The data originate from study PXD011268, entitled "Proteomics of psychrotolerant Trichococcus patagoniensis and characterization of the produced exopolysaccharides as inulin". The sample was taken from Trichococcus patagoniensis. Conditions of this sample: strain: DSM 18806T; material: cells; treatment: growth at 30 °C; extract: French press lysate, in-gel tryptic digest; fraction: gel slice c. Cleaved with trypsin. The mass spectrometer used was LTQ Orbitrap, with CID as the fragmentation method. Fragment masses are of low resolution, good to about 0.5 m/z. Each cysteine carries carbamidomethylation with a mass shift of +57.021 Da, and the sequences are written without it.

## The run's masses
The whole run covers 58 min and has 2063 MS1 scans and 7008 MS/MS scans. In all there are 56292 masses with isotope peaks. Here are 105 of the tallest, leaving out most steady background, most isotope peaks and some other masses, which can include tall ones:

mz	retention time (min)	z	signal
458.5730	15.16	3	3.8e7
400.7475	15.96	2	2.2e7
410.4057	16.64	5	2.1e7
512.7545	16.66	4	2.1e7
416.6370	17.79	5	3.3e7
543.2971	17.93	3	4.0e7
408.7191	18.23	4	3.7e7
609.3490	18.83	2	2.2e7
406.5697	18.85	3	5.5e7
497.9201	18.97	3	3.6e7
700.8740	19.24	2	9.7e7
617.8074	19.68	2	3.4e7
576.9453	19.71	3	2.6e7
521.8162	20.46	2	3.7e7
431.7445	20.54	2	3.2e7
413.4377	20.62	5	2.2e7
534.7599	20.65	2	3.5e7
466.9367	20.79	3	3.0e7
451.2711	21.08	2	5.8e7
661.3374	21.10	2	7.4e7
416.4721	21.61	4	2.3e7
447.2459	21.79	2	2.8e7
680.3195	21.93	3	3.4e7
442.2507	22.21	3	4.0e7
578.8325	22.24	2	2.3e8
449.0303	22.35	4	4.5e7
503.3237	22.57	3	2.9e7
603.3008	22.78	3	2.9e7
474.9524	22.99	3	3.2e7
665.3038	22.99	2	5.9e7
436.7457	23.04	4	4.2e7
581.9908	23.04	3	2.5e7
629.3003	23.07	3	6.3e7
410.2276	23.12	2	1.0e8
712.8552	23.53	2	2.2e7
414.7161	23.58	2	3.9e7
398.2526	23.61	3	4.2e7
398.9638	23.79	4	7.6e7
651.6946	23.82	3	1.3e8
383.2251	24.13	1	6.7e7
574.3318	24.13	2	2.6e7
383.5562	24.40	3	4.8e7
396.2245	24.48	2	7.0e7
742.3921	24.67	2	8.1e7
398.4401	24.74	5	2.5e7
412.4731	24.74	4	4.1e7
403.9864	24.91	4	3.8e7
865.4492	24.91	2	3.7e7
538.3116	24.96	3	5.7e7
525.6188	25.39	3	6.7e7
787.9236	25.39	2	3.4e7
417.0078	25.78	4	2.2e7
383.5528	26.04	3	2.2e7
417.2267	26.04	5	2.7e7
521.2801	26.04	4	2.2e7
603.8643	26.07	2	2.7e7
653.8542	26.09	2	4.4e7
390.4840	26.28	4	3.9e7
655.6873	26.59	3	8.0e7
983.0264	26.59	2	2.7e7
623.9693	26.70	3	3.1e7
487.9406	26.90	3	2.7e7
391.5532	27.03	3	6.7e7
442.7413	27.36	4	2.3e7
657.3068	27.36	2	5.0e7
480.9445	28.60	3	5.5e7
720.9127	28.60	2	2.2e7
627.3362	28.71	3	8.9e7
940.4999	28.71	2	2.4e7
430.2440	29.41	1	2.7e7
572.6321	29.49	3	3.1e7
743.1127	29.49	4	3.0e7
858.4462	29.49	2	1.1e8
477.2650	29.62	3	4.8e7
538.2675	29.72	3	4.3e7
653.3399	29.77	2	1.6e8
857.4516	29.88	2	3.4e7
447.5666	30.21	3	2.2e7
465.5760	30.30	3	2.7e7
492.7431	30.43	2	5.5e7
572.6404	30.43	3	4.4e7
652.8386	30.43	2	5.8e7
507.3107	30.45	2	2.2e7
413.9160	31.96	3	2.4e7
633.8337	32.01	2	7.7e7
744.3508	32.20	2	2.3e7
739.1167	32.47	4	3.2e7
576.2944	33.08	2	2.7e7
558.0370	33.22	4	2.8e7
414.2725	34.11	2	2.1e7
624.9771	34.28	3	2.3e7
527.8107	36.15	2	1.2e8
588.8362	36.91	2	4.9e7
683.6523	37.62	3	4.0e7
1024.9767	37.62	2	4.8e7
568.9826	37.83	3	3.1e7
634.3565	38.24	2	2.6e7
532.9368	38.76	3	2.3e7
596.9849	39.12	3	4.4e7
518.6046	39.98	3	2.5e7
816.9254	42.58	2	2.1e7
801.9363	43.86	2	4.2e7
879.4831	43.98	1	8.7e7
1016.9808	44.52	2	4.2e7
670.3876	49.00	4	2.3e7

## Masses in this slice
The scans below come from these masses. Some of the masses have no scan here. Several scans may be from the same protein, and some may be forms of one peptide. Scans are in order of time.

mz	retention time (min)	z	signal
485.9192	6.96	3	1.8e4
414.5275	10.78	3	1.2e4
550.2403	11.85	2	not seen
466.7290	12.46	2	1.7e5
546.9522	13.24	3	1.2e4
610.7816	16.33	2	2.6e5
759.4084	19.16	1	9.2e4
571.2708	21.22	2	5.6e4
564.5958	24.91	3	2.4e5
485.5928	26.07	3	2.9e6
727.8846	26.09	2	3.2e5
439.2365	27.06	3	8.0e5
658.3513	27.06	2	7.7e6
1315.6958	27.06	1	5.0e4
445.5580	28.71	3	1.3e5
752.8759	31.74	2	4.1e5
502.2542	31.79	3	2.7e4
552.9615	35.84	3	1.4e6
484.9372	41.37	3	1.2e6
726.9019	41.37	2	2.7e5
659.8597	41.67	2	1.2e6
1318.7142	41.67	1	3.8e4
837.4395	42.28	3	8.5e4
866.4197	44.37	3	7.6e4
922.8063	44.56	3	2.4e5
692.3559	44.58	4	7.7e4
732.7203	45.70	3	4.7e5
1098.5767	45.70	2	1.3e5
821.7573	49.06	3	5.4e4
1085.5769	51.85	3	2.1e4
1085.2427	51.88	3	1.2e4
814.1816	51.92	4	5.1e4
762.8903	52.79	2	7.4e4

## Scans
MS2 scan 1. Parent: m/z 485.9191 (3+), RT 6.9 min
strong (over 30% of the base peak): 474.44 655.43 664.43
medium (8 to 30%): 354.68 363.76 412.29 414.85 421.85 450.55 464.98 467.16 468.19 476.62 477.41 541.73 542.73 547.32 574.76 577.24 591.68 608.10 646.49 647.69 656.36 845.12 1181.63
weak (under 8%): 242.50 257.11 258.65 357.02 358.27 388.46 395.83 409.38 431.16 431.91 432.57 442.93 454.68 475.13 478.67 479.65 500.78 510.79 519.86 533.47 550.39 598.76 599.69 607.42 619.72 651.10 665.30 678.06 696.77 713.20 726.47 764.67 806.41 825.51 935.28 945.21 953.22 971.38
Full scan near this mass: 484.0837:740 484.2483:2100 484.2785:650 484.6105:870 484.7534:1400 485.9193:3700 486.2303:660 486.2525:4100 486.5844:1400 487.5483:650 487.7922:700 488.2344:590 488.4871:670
Ions assigned:
y6 726.47
y6++ 363.76
y9++ +EED 550.39
y10++ +D 608.10
y11++ +L 664.43
b10 1181.63
b10++ 591.68
b11++ +K 655.43
y6-H2O++ 354.68
y7-H2O++ 412.29
b4-H2O 468.19
b11-H2O++ 646.49
Possible peptides:
1. KLDEEDNTHVKK (high)

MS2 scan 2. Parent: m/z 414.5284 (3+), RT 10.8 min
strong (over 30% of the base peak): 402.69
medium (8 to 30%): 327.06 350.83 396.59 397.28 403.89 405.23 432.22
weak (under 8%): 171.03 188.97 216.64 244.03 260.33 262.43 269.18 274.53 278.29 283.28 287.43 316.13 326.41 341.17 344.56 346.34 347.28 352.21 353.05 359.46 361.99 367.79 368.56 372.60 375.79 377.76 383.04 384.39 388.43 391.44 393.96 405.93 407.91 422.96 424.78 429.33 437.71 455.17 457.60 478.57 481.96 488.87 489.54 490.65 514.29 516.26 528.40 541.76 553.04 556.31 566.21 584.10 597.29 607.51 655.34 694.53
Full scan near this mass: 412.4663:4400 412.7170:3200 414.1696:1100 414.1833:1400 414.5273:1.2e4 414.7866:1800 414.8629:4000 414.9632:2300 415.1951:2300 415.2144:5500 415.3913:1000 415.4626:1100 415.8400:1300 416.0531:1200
Ions assigned:
y4 432.22
b2 +MH 269.18
b4 +EG 455.17
b8-H2O++ 396.59
Possible peptides:
1. MHEGPNGSGLSR (fairly high)

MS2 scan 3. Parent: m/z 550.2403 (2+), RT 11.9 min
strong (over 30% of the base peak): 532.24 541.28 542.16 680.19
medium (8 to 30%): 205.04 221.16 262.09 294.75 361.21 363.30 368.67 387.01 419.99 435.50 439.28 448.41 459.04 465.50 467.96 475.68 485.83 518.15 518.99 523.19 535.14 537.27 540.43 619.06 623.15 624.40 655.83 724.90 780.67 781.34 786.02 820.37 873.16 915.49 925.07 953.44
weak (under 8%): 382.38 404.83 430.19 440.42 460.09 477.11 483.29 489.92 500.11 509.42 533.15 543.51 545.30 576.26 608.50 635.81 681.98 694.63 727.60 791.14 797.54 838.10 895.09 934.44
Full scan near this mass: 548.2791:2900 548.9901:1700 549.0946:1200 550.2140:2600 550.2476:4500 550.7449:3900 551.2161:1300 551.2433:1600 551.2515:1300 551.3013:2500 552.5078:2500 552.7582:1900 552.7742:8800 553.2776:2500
Ions assigned:
y2 +SR 262.09
y3 +V 361.21
y5 +M(+15.99)D 623.15
y6 +G 680.19
y7 +T 781.34
y8++ +N 448.41
b2 +FG 205.04
b4 +NT 419.99
b5 +G 477.11
y9-H2O 934.44
b8-H2O 820.37
prec-H2O++ 541.28
Possible peptides:
1. FGNTGM(+15.99)DVSR (fairly high)

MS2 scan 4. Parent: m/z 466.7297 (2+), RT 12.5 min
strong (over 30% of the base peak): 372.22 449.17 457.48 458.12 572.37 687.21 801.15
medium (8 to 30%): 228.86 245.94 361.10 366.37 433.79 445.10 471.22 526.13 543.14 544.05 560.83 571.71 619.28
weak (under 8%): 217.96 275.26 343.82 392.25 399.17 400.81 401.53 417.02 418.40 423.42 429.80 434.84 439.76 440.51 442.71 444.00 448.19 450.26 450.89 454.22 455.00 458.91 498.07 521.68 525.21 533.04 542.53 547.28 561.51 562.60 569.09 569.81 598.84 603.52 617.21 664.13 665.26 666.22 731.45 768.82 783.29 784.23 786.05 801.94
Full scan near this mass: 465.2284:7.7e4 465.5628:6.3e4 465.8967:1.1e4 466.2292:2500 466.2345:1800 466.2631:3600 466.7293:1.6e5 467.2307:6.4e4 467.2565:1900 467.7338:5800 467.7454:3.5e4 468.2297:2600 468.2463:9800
Ions assigned:
y4 372.22
y5 +V 471.22
y6 +T 572.37
y7 +D 687.21
y8 +N 801.15
b2 +MN 245.94
b3 +D 361.10
y5-NH3 454.22
y8-H2O 783.29
b2-NH3 228.86
b4-H2O 444.00
b4-NH3 445.10
b5-H2O 543.14
prec-H2O++ 458.12
Possible peptides:
1. MNDTVPGAK (high)

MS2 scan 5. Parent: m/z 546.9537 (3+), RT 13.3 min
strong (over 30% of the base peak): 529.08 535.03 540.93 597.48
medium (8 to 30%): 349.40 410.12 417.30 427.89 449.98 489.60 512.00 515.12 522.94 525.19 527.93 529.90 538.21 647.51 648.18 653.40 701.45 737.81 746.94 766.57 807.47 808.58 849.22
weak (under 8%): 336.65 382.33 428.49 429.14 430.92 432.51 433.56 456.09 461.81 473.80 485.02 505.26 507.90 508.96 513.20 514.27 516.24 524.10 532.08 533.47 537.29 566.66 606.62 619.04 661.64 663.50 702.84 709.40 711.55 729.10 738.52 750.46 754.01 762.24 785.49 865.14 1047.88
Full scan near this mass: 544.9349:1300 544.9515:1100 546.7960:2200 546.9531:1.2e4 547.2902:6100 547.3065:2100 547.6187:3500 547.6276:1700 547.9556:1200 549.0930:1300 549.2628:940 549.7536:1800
Ions assigned:
y6 766.57
y9++ +SKV 540.93
y10++ +I 597.48
y11++ +T 648.18
Possible peptides:
1. EGSATISKVNYRGEK (medium)

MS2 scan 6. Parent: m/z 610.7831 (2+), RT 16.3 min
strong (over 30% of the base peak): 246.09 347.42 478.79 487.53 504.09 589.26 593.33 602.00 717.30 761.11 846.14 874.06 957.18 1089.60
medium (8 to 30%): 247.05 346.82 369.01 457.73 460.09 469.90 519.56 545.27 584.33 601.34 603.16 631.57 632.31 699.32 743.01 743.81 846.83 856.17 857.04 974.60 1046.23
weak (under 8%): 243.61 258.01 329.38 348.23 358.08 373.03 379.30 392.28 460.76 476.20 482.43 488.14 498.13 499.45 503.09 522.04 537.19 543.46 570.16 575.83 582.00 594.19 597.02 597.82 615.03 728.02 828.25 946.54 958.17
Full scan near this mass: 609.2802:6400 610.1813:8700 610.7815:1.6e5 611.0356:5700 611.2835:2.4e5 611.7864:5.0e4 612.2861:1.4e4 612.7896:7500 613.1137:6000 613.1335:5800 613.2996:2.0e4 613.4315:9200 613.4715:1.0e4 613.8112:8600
Ions assigned:
y2 +AR 246.09
y4 +LT 460.09
y5 +E 589.26
y6 +Q 717.30
y7 +E 846.14
y8 +Q 974.60
y8++ 487.53
y9 +D 1089.60
y9++ 545.27
b4 504.09
b5 +Q 632.31
b6 +E 761.11
b7 +L 874.06
b9 +TA 1046.23
y6-H2O 699.32
y7-H2O 828.25
b3-NH3 358.08
b5-NH3 615.03
b7-H2O 856.17
a4 476.20
prec-H2O++ 602.00
b7-H2O isotope 857.04
Possible peptides:
1. MDQEQELTAR (high)

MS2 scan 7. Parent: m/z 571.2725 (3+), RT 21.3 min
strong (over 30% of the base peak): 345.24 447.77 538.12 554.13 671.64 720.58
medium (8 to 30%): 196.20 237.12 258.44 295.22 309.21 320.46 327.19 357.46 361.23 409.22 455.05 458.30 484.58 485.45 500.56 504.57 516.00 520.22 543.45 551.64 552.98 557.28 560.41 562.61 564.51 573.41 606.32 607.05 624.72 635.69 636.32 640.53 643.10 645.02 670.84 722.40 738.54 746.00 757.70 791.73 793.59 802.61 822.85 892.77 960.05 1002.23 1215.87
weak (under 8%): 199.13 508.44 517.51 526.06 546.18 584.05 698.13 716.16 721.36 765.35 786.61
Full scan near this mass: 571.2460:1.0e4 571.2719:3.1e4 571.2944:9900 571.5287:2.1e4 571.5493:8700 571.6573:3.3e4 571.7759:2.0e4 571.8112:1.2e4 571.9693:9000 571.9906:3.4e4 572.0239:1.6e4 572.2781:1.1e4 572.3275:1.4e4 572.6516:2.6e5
Ions assigned: none made
Possible peptides: unknown

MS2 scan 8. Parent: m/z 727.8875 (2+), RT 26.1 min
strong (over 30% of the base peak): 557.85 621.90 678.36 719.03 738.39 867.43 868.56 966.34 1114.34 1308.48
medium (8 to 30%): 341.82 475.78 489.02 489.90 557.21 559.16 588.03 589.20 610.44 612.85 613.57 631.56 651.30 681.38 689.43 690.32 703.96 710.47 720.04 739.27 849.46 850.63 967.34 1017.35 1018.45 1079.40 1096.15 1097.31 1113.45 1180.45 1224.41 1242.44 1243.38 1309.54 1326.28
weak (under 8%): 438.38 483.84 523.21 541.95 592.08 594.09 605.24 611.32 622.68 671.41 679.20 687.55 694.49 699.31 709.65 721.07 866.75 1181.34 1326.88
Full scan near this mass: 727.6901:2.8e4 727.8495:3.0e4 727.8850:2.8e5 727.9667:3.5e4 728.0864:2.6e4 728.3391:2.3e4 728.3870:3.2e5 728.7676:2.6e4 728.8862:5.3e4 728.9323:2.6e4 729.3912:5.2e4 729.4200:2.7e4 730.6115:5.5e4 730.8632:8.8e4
Ions assigned:
y4 594.09
y5 +G 651.30
y6 +S 738.39
y7 +E 867.43
y8 +V 966.34
y8++ 483.84
y9 +F 1113.45
y9++ 557.21
y10 +E 1242.44
y10++ 621.90
y11++ +L 678.36
b4 489.02
b9 1017.35
b10 +Y 1180.45
b11 +Q 1308.48
y10-H2O 1224.41
y10-H2O++ 612.85
b6-H2O 699.31
prec-H2O++ 719.03
y6 isotope 739.27
y7 isotope 868.56
y8 isotope 967.34
b9 isotope 1018.45
b10 isotope 1181.34
b11 isotope 1309.54
Possible peptides:
1. VLEFVESGRYQK (high)

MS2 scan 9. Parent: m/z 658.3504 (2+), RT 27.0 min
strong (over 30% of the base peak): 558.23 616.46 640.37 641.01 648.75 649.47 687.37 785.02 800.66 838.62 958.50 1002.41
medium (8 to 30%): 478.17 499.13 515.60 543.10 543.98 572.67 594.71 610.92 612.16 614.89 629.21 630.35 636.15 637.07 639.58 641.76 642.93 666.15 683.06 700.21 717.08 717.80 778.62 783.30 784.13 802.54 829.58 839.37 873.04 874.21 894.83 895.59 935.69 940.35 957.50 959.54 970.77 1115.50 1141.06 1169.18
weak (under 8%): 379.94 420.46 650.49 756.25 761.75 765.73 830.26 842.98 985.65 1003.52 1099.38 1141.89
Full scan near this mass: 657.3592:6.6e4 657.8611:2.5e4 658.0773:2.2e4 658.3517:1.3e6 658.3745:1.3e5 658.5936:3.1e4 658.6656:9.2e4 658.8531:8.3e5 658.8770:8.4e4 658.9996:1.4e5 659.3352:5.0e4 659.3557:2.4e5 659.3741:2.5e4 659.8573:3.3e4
Ions assigned:
y5 616.46
y6 +A 687.37
y7 +L 800.66
b6 629.21
b7 +A 700.21
b5-NH3 499.13
b8-H2O 783.30
prec-H2O++ 649.47
b6 isotope 630.35
Possible peptides:
1. GNENTLATNIIR (high)

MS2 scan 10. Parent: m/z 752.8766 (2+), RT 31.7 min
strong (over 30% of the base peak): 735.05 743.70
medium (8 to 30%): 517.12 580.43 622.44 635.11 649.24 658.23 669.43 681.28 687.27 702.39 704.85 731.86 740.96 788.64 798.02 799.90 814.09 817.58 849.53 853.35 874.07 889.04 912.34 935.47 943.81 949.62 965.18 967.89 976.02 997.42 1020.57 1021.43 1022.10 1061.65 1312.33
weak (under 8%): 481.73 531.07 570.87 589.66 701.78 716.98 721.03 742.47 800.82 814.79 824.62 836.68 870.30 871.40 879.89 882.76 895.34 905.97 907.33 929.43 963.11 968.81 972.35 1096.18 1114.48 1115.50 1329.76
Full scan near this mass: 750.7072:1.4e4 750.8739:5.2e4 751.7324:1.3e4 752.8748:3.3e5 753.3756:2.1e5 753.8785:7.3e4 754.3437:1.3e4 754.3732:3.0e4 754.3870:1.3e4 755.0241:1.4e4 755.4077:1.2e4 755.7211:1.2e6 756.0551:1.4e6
Ions assigned:
y6-H2O 669.43
b9-H2O 972.35
y6 or b6-H2O 687.27
prec-H2O++ 743.70
Possible peptides:
1. (+42.01)-M(+15.99)GNENTLATNIIR (fairly high)

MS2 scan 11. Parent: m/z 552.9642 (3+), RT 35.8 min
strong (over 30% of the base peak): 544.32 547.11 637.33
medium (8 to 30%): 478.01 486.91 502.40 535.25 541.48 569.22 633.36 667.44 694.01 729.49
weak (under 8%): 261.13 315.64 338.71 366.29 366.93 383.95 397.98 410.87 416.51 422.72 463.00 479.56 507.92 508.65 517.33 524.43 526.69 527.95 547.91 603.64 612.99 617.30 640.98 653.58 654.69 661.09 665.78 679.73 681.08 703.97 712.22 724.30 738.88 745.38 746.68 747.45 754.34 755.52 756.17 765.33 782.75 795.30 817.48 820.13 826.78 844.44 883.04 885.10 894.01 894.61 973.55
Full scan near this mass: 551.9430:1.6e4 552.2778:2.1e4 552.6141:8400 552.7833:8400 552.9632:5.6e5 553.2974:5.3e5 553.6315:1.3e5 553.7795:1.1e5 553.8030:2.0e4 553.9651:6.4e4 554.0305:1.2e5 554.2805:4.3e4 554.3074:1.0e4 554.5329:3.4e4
Ions assigned:
y2 +NK 261.13
y4 +QL 502.40
y5 +D 617.30
y6 +K 745.38
y7 +V 844.44
y7++ 422.72
y9++ +DQ 544.32
y10++ +W 637.33
y11++ +L 694.01
y12++ +A 729.49
y8-H2O++ 478.01
y9-H2O++ 535.25
b6-H2O 667.44
b10-H2O++ 569.22
b11-H2O++ 633.36
y8++ or y12+++ 486.91
prec-H2O+++ 547.11
Possible peptides:
1. QAALWDQVKDQLNK (high)

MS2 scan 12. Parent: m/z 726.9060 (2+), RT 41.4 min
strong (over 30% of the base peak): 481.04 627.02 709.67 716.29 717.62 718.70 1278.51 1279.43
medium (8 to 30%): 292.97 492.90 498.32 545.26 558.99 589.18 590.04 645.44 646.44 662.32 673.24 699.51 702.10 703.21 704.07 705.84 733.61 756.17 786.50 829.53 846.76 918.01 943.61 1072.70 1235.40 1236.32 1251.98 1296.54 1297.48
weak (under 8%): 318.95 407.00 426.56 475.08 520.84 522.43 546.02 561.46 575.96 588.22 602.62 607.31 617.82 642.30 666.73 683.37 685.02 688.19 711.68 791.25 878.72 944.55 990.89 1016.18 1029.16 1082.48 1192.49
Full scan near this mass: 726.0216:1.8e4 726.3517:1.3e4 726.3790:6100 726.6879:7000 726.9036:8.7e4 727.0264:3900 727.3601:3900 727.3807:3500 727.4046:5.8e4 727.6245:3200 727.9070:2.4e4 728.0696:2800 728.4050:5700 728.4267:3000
Ions assigned:
y5 662.32
y6 +A 733.61
y8++ +NI 481.04
y9++ +E 545.26
y10++ +Y 627.02
y11++ +I 683.37
b5 607.31
b7 +IA 791.25
b11 1278.51
y4-NH3 498.32
y5-NH3 645.44
y7-NH3 829.53
b4-H2O 475.08
b5-H2O 589.18
b5-NH3 590.04
prec-H2O++ 717.62
prec-NH3++ 718.70
y5-NH3 isotope 646.44
b11 isotope 1279.43
Possible peptides:
1. SIYENIAFALRR (high)

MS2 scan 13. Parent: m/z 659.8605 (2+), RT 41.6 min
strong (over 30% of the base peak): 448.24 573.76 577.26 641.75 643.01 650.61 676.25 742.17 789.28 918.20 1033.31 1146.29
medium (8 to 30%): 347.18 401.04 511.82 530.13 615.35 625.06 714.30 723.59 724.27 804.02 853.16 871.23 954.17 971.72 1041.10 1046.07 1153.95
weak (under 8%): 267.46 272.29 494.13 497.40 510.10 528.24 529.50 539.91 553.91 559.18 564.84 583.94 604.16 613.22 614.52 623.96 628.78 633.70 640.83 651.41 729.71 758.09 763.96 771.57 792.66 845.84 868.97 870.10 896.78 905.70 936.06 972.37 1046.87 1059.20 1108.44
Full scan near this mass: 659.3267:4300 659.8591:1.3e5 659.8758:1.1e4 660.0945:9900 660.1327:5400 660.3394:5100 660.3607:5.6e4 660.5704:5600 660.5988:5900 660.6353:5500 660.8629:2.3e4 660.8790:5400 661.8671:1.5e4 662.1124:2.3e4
Ions assigned:
y3 +SLK 347.18
y4 +T 448.24
y5 +E 577.26
y6 +V 676.25
y7 +I 789.28
y8 +E 918.20
y9 +D 1033.31
y10 +L 1146.29
y10++ 573.76
b4 401.04
b5 +E 530.13
b6 +I 643.01
b7 +V 742.17
b8 +E 871.23
b9 +T 972.37
b10 +S 1059.20
y5-H2O 559.18
y11-H2O++ 615.35
b6-H2O 625.06
b7-H2O 724.27
b8-H2O 853.16
b9-H2O 954.17
a7 714.30
prec-H2O++ 650.61
Possible peptides:
1. ATLDEIVETSLK (high)

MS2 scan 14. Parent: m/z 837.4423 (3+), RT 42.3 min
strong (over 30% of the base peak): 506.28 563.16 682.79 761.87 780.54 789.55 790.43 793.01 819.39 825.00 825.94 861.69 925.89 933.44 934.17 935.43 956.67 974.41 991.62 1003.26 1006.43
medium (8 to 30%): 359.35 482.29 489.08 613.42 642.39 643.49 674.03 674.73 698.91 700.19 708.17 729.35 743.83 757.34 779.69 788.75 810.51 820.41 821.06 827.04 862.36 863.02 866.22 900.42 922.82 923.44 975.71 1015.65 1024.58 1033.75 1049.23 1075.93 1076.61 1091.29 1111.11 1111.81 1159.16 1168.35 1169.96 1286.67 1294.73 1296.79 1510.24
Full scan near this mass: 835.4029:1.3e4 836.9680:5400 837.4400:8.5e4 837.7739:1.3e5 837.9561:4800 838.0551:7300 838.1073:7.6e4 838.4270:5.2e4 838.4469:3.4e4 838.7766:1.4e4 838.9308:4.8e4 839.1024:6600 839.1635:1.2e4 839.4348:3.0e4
Ions assigned:
y3 +PSR 359.35
y4 +F 506.28
y5 +G 563.16
y7 +NI 790.43
y9 +SF 1024.58
y14++ 789.55
y15++ +A 825.00
y17++ +GY 935.43
y18++ +I 991.62
b6 642.39
b8 +GY 862.36
b9 +A 933.44
b12 +PQQ 1286.67
b13++ +I 700.19
b14++ +S 743.83
b18++ 974.41
b19++ +G 1003.26
b20++ +F 1076.61
Possible peptides:
1. GEKLTIGYAPQQISSFNIGFPSR (high)

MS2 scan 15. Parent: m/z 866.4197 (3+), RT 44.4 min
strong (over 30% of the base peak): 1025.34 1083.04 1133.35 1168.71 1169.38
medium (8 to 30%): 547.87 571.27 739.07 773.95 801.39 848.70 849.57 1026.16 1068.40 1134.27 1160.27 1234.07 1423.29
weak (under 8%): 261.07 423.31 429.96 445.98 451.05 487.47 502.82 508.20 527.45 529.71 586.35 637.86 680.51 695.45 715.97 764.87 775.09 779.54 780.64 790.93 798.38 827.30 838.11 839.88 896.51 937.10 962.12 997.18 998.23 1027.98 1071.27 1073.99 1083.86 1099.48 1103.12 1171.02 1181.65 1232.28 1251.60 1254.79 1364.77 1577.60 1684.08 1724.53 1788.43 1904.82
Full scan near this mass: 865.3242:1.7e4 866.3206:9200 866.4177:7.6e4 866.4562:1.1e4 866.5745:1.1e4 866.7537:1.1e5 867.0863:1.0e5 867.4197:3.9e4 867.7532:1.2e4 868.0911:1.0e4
Ions assigned:
y14 1577.60
y18++ 1025.34
y19++ +D 1083.04
y20++ +T 1133.35
y21++ +A 1169.38
b2 +IF 261.07
b13++ 739.07
b15++ +PT 838.11
b21++ 1168.71
y19-H2O++ 1073.99
y21-H2O+++ 773.95
y21-H2O++ or b21-NH3++ 1160.27
y22-NH3++ or y22-H2O++ 1234.07
Possible peptides:
1. IFATDPDLFVLDEPTTGMDKESR (fairly high)

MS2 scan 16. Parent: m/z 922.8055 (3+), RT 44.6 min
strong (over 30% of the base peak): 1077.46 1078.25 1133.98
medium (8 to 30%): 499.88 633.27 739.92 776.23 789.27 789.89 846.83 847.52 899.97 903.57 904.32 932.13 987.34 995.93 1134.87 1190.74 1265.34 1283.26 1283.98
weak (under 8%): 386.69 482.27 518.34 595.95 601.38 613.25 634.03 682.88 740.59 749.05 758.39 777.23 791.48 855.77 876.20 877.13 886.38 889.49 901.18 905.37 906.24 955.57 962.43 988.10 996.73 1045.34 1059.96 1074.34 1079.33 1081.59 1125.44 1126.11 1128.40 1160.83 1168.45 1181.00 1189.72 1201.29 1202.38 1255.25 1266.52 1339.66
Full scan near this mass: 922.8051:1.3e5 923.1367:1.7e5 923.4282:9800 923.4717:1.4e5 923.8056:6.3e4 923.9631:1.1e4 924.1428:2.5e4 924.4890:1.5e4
Ions assigned:
y9 1168.45
y10 +P 1265.34
y10++ 633.27
y12++ +NV 739.92
y13++ +V 789.89
y14++ +D 846.83
y15++ +I 903.57
y16++ +G 932.13
y17++ +Q 995.93
y18++ +Y 1077.46
y19++ +I 1133.98
y20++ +I 1190.74
y21++ +E 1255.25
y22++ +G 1283.26
b5 499.88
b6 +I 613.25
b7 +Y 776.23
b10 +QGI 1074.34
b8-H2O 886.38
y17-NH3++ or y17-H2O++ 987.34
b7 isotope 777.23
y10 isotope 1266.52
Possible peptides:
1. VTGEIIYQGIDVNVPEVDVFEM(+15.99)RK (high)

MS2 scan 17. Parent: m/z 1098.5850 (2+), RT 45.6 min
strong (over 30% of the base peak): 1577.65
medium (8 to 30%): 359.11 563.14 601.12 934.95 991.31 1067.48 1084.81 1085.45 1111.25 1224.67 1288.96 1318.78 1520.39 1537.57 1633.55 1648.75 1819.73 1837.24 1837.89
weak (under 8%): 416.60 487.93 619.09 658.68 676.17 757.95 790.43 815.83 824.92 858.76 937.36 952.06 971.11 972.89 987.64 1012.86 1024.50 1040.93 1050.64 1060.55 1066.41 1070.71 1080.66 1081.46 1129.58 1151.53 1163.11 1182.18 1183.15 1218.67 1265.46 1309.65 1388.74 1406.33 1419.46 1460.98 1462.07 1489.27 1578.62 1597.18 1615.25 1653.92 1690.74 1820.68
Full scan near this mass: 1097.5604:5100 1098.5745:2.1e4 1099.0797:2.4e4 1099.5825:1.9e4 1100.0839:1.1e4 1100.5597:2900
Against scan 14, the neutral mass is about 314.15 Da lighter. The peaks in common include that scan's y3, y5, y7, y9, y15++, y17++ and y18++. Shifted by that mass: scan 14's b9 to 619.09 (b6 here).
Ions assigned:
y3 +PSR 359.11
y5 +GF 563.14
y6 +I 676.17
y7 +N 790.43
y8 +F 937.36
y9 +S 1024.50
y10 +S 1111.25
y11 +I 1224.67
y14 +PQQ 1577.65
y15 +A 1648.75
y15++ 824.92
y17++ +GY 934.95
y18++ +I 991.31
b6 619.09
b10 1085.45
b14 1520.39
b15 +I 1633.55
b16 +G 1690.74
b17 +F 1837.89
b6-H2O 601.12
b10-H2O 1067.48
b13-H2O 1388.74
b17-H2O 1819.73
y14 isotope 1578.62
Possible peptides:
1. LTIGYAPQQISSFNIGFPSR (high)

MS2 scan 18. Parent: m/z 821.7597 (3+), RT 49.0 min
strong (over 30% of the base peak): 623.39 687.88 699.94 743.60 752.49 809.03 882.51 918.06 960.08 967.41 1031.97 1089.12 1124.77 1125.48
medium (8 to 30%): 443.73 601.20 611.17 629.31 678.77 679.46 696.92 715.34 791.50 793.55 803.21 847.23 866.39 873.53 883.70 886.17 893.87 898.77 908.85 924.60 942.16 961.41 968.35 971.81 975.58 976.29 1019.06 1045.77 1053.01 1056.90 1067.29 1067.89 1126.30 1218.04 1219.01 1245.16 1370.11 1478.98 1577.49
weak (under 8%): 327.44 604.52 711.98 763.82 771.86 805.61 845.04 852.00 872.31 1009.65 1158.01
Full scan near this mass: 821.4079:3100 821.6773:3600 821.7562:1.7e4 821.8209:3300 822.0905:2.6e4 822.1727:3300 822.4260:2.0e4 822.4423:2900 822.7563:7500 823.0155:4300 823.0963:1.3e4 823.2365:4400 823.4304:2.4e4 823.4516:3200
Ions assigned:
y8 886.17
y8++ 443.73
y11++ +PYV 623.39
y12++ +E 687.88
y13++ +E 752.49
y14++ +L 809.03
y15++ +F 882.51
y16++ +A 918.06
y17++ +V 967.41
y18++ +E 1031.97
y19++ +A 1067.89
y19+++ 711.98
y20++ +D 1125.48
b7 699.94
b8 +F 847.23
b9 +L 960.08
b10 +E 1089.12
b14 1577.49
b18++ 1019.06
y12-H2O++ 678.77
y16-H2O++ 908.85
b9-H2O 942.16
Possible peptides:
1. LTDAEVAFLEEPYVPHLIVGHN (high)

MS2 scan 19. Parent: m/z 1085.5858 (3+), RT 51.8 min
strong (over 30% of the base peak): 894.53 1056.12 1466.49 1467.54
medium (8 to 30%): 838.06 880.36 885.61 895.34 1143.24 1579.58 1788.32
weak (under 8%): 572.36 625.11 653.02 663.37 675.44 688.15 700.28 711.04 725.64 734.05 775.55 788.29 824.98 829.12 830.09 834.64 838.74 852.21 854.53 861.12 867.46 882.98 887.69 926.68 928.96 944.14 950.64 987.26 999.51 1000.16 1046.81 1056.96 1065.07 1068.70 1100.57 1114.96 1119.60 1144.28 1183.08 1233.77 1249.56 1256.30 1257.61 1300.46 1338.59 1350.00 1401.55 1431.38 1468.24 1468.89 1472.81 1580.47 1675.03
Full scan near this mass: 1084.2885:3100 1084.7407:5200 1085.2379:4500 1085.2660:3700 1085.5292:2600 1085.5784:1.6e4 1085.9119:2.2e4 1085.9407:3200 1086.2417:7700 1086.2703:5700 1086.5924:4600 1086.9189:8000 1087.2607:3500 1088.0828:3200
Ions assigned:
y5 625.11
y6 +Y 788.29
y9 +PEE 1143.24
y12 +PIL 1466.49
y13 +L 1579.58
b6 688.15
b15++ 838.06
b16++ +L 894.53
b18++ +PI 999.51
b19++ +L 1056.12
b22++ +PEE 1233.77
b26++ 1472.81
b16-H2O++ 885.61
y9 isotope 1144.28
y12 isotope 1467.54
y13 isotope 1580.47
Possible peptides:
1. VLFKEASSKEESLLLLPILPEEYEADYK isolated at M+1 (fairly high)

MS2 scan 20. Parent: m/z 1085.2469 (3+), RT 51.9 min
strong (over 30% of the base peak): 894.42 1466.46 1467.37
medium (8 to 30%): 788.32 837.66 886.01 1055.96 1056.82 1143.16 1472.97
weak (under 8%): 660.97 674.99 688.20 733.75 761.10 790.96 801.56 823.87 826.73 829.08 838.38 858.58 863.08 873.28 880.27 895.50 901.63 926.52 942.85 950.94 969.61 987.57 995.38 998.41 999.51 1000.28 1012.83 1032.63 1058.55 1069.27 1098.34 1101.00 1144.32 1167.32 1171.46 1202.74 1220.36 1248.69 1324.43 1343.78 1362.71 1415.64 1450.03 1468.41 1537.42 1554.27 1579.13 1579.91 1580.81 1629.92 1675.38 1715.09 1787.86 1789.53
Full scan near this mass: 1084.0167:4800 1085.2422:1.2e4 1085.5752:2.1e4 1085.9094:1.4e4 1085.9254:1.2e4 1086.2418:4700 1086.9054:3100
Ions assigned:
y6 788.32
y9 +PEE 1143.16
y12 +PIL 1466.46
y12++ 733.75
b6 688.20
b16 1787.86
b16++ 894.42
b18++ +PI 999.51
b19++ +L 1055.96
b26++ 1472.97
b27++ +Y 1554.27
b15++ or y14-H2O++ 837.66
y9 isotope 1144.32
y12 isotope 1467.37
Possible peptides:
1. VLFKEASSKEESLLLLPILPEEYEADYK (fairly high)

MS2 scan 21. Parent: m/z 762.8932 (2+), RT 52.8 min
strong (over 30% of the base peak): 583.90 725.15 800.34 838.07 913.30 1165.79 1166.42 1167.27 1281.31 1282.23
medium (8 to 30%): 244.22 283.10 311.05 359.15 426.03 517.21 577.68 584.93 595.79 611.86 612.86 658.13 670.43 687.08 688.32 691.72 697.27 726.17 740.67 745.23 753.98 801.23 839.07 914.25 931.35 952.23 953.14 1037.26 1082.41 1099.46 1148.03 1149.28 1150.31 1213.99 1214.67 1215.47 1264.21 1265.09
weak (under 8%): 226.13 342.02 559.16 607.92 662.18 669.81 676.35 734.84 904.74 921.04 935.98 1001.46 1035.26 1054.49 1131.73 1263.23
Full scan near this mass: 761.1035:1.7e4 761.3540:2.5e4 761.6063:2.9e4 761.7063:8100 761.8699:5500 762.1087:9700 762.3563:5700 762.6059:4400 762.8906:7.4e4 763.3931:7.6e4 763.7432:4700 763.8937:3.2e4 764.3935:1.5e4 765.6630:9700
Ions assigned:
y2 +PK 244.22
y3 +D 359.15
y6 +NTI 687.08
y7 +I 800.34
y8 +I 913.30
y9 +W 1099.46
y10 +D 1214.67
y10++ 607.92
b2 +YF 311.05
b3 +D 426.03
b4 +W 611.86
b5 +I 725.15
b6 +I 838.07
b7 +N 952.23
b9 +TI 1166.42
b10 +D 1281.31
y2-H2O 226.13
y3-NH3 342.02
y9-NH3 1082.41
b8-H2O 1035.26
b9-NH3 1149.28
b10-H2O 1263.23
a2 283.10
a5 697.27
prec-H2O++ 753.98
b5 isotope 726.17
y7 isotope 801.23
b6 isotope 839.07
y8 isotope 914.25
b7 isotope 953.14
b9-NH3 isotope 1150.31
b9 isotope 1167.27
y10 isotope 1215.47
b10 isotope 1282.23
Possible peptides:
1. YFDWIINTIDPK (high)

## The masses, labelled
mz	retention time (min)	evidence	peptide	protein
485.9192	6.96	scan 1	KLDEEDNTHVKK	Zinc transport system ATP-binding protein (A0A2T5IPB9)
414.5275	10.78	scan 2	MHEGPNGSGLSR	Aryl-alcohol dehydrogenase-like predicted oxidoreductase (A0A2T5IGK0)
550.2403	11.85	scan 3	FGNTGM(+15.99)DVSR	Aryl-alcohol dehydrogenase-like predicted oxidoreductase (A0A2T5IGK0)
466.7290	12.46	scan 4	MNDTVPGAK	Phosphate ABC transporter ATP-binding protein (PhoT family) (A0A2T5IMF4)
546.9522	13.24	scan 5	EGSATISKVNYRGEK (uncertain)	Zinc transport system ATP-binding protein (A0A2T5IPB9), if the peptide is right
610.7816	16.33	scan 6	MDQEQELTAR	rsmH
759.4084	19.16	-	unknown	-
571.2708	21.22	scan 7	unknown	-
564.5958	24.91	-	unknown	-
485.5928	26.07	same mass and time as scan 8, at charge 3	VLEFVESGRYQK	Zinc transport system ATP-binding protein (A0A2T5IPB9)
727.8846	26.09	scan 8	VLEFVESGRYQK	Zinc transport system ATP-binding protein (A0A2T5IPB9)
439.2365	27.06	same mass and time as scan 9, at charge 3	GNENTLATNIIR	Phosphate ABC transporter ATP-binding protein (PhoT family) (A0A2T5IMF4)
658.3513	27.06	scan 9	GNENTLATNIIR	Phosphate ABC transporter ATP-binding protein (PhoT family) (A0A2T5IMF4)
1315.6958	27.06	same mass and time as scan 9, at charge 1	GNENTLATNIIR	Phosphate ABC transporter ATP-binding protein (PhoT family) (A0A2T5IMF4)
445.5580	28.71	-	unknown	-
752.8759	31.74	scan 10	(+42.01)-M(+15.99)GNENTLATNIIR	Phosphate ABC transporter ATP-binding protein (PhoT family) (A0A2T5IMF4)
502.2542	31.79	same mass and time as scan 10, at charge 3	(+42.01)-M(+15.99)GNENTLATNIIR	Phosphate ABC transporter ATP-binding protein (PhoT family) (A0A2T5IMF4)
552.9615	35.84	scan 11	QAALWDQVKDQLNK	Phosphate ABC transporter ATP-binding protein (PhoT family) (A0A2T5IMF4)
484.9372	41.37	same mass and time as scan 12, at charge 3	SIYENIAFALRR	Phosphate ABC transporter ATP-binding protein (PhoT family) (A0A2T5IMF4)
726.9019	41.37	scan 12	SIYENIAFALRR	Phosphate ABC transporter ATP-binding protein (PhoT family) (A0A2T5IMF4)
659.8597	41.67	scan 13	ATLDEIVETSLK	Phosphate ABC transporter ATP-binding protein (PhoT family) (A0A2T5IMF4)
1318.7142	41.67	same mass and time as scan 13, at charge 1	ATLDEIVETSLK	Phosphate ABC transporter ATP-binding protein (PhoT family) (A0A2T5IMF4)
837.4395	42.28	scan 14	GEKLTIGYAPQQISSFNIGFPSR	Zinc transport system ATP-binding protein (A0A2T5IPB9)
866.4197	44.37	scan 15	IFATDPDLFVLDEPTTGMDKESR	Zinc transport system ATP-binding protein (A0A2T5IPB9)
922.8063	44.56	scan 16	VTGEIIYQGIDVNVPEVDVFEM(+15.99)RK	Phosphate ABC transporter ATP-binding protein (PhoT family) (A0A2T5IMF4)
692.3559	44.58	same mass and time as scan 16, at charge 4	VTGEIIYQGIDVNVPEVDVFEM(+15.99)RK	Phosphate ABC transporter ATP-binding protein (PhoT family) (A0A2T5IMF4)
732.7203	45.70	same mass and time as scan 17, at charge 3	LTIGYAPQQISSFNIGFPSR	Zinc transport system ATP-binding protein (A0A2T5IPB9)
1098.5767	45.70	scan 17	LTIGYAPQQISSFNIGFPSR	Zinc transport system ATP-binding protein (A0A2T5IPB9)
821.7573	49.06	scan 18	LTDAEVAFLEEPYVPHLIVGHN	Aryl-alcohol dehydrogenase-like predicted oxidoreductase (A0A2T5IGK0)
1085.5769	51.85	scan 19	VLFKEASSKEESLLLLPILPEEYEADYK isolated at M+1	rsmH
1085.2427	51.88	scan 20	VLFKEASSKEESLLLLPILPEEYEADYK	rsmH
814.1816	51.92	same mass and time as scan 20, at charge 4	VLFKEASSKEESLLLLPILPEEYEADYK	rsmH
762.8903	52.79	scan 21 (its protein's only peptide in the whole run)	YFDWIINTIDPK	Medium-chain acyl-[acyl-carrier-protein] hydrolase (A0A2T5IBQ6) (rests on one peptide)

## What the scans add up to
- Scans 1, 8, 14, 15 and 17: 5 peptides of Zinc transport system ATP-binding protein (C8U37_10355, A0A2T5IPB9). These scans cover residues 69-103, 109-120 and 151-173 of its 235 residues. Scan 5 may belong here too.
- Scans 2, 3 and 18: 3 peptides of Aryl-alcohol dehydrogenase-like predicted oxidoreductase (C8U37_1158, A0A2T5IGK0). These scans cover residues 6-15, 93-104 and 305-326 of its 326 residues.
- Scans 4, 9, 10, 11, 12, 13 and 16: 7 peptides of Phosphate ABC transporter ATP-binding protein (PhoT family) (C8U37_106145, A0A2T5IMF4). These scans cover residues 1-13, 70-102, 117-128 and 135-160 of its 268 residues.
- Scans 6, 19 and 20: 2 peptides of Ribosomal RNA small subunit methyltransferase H (rsmH, A0A2T5IR35). These scans cover residues 131-140 and 256-283 of its 316 residues.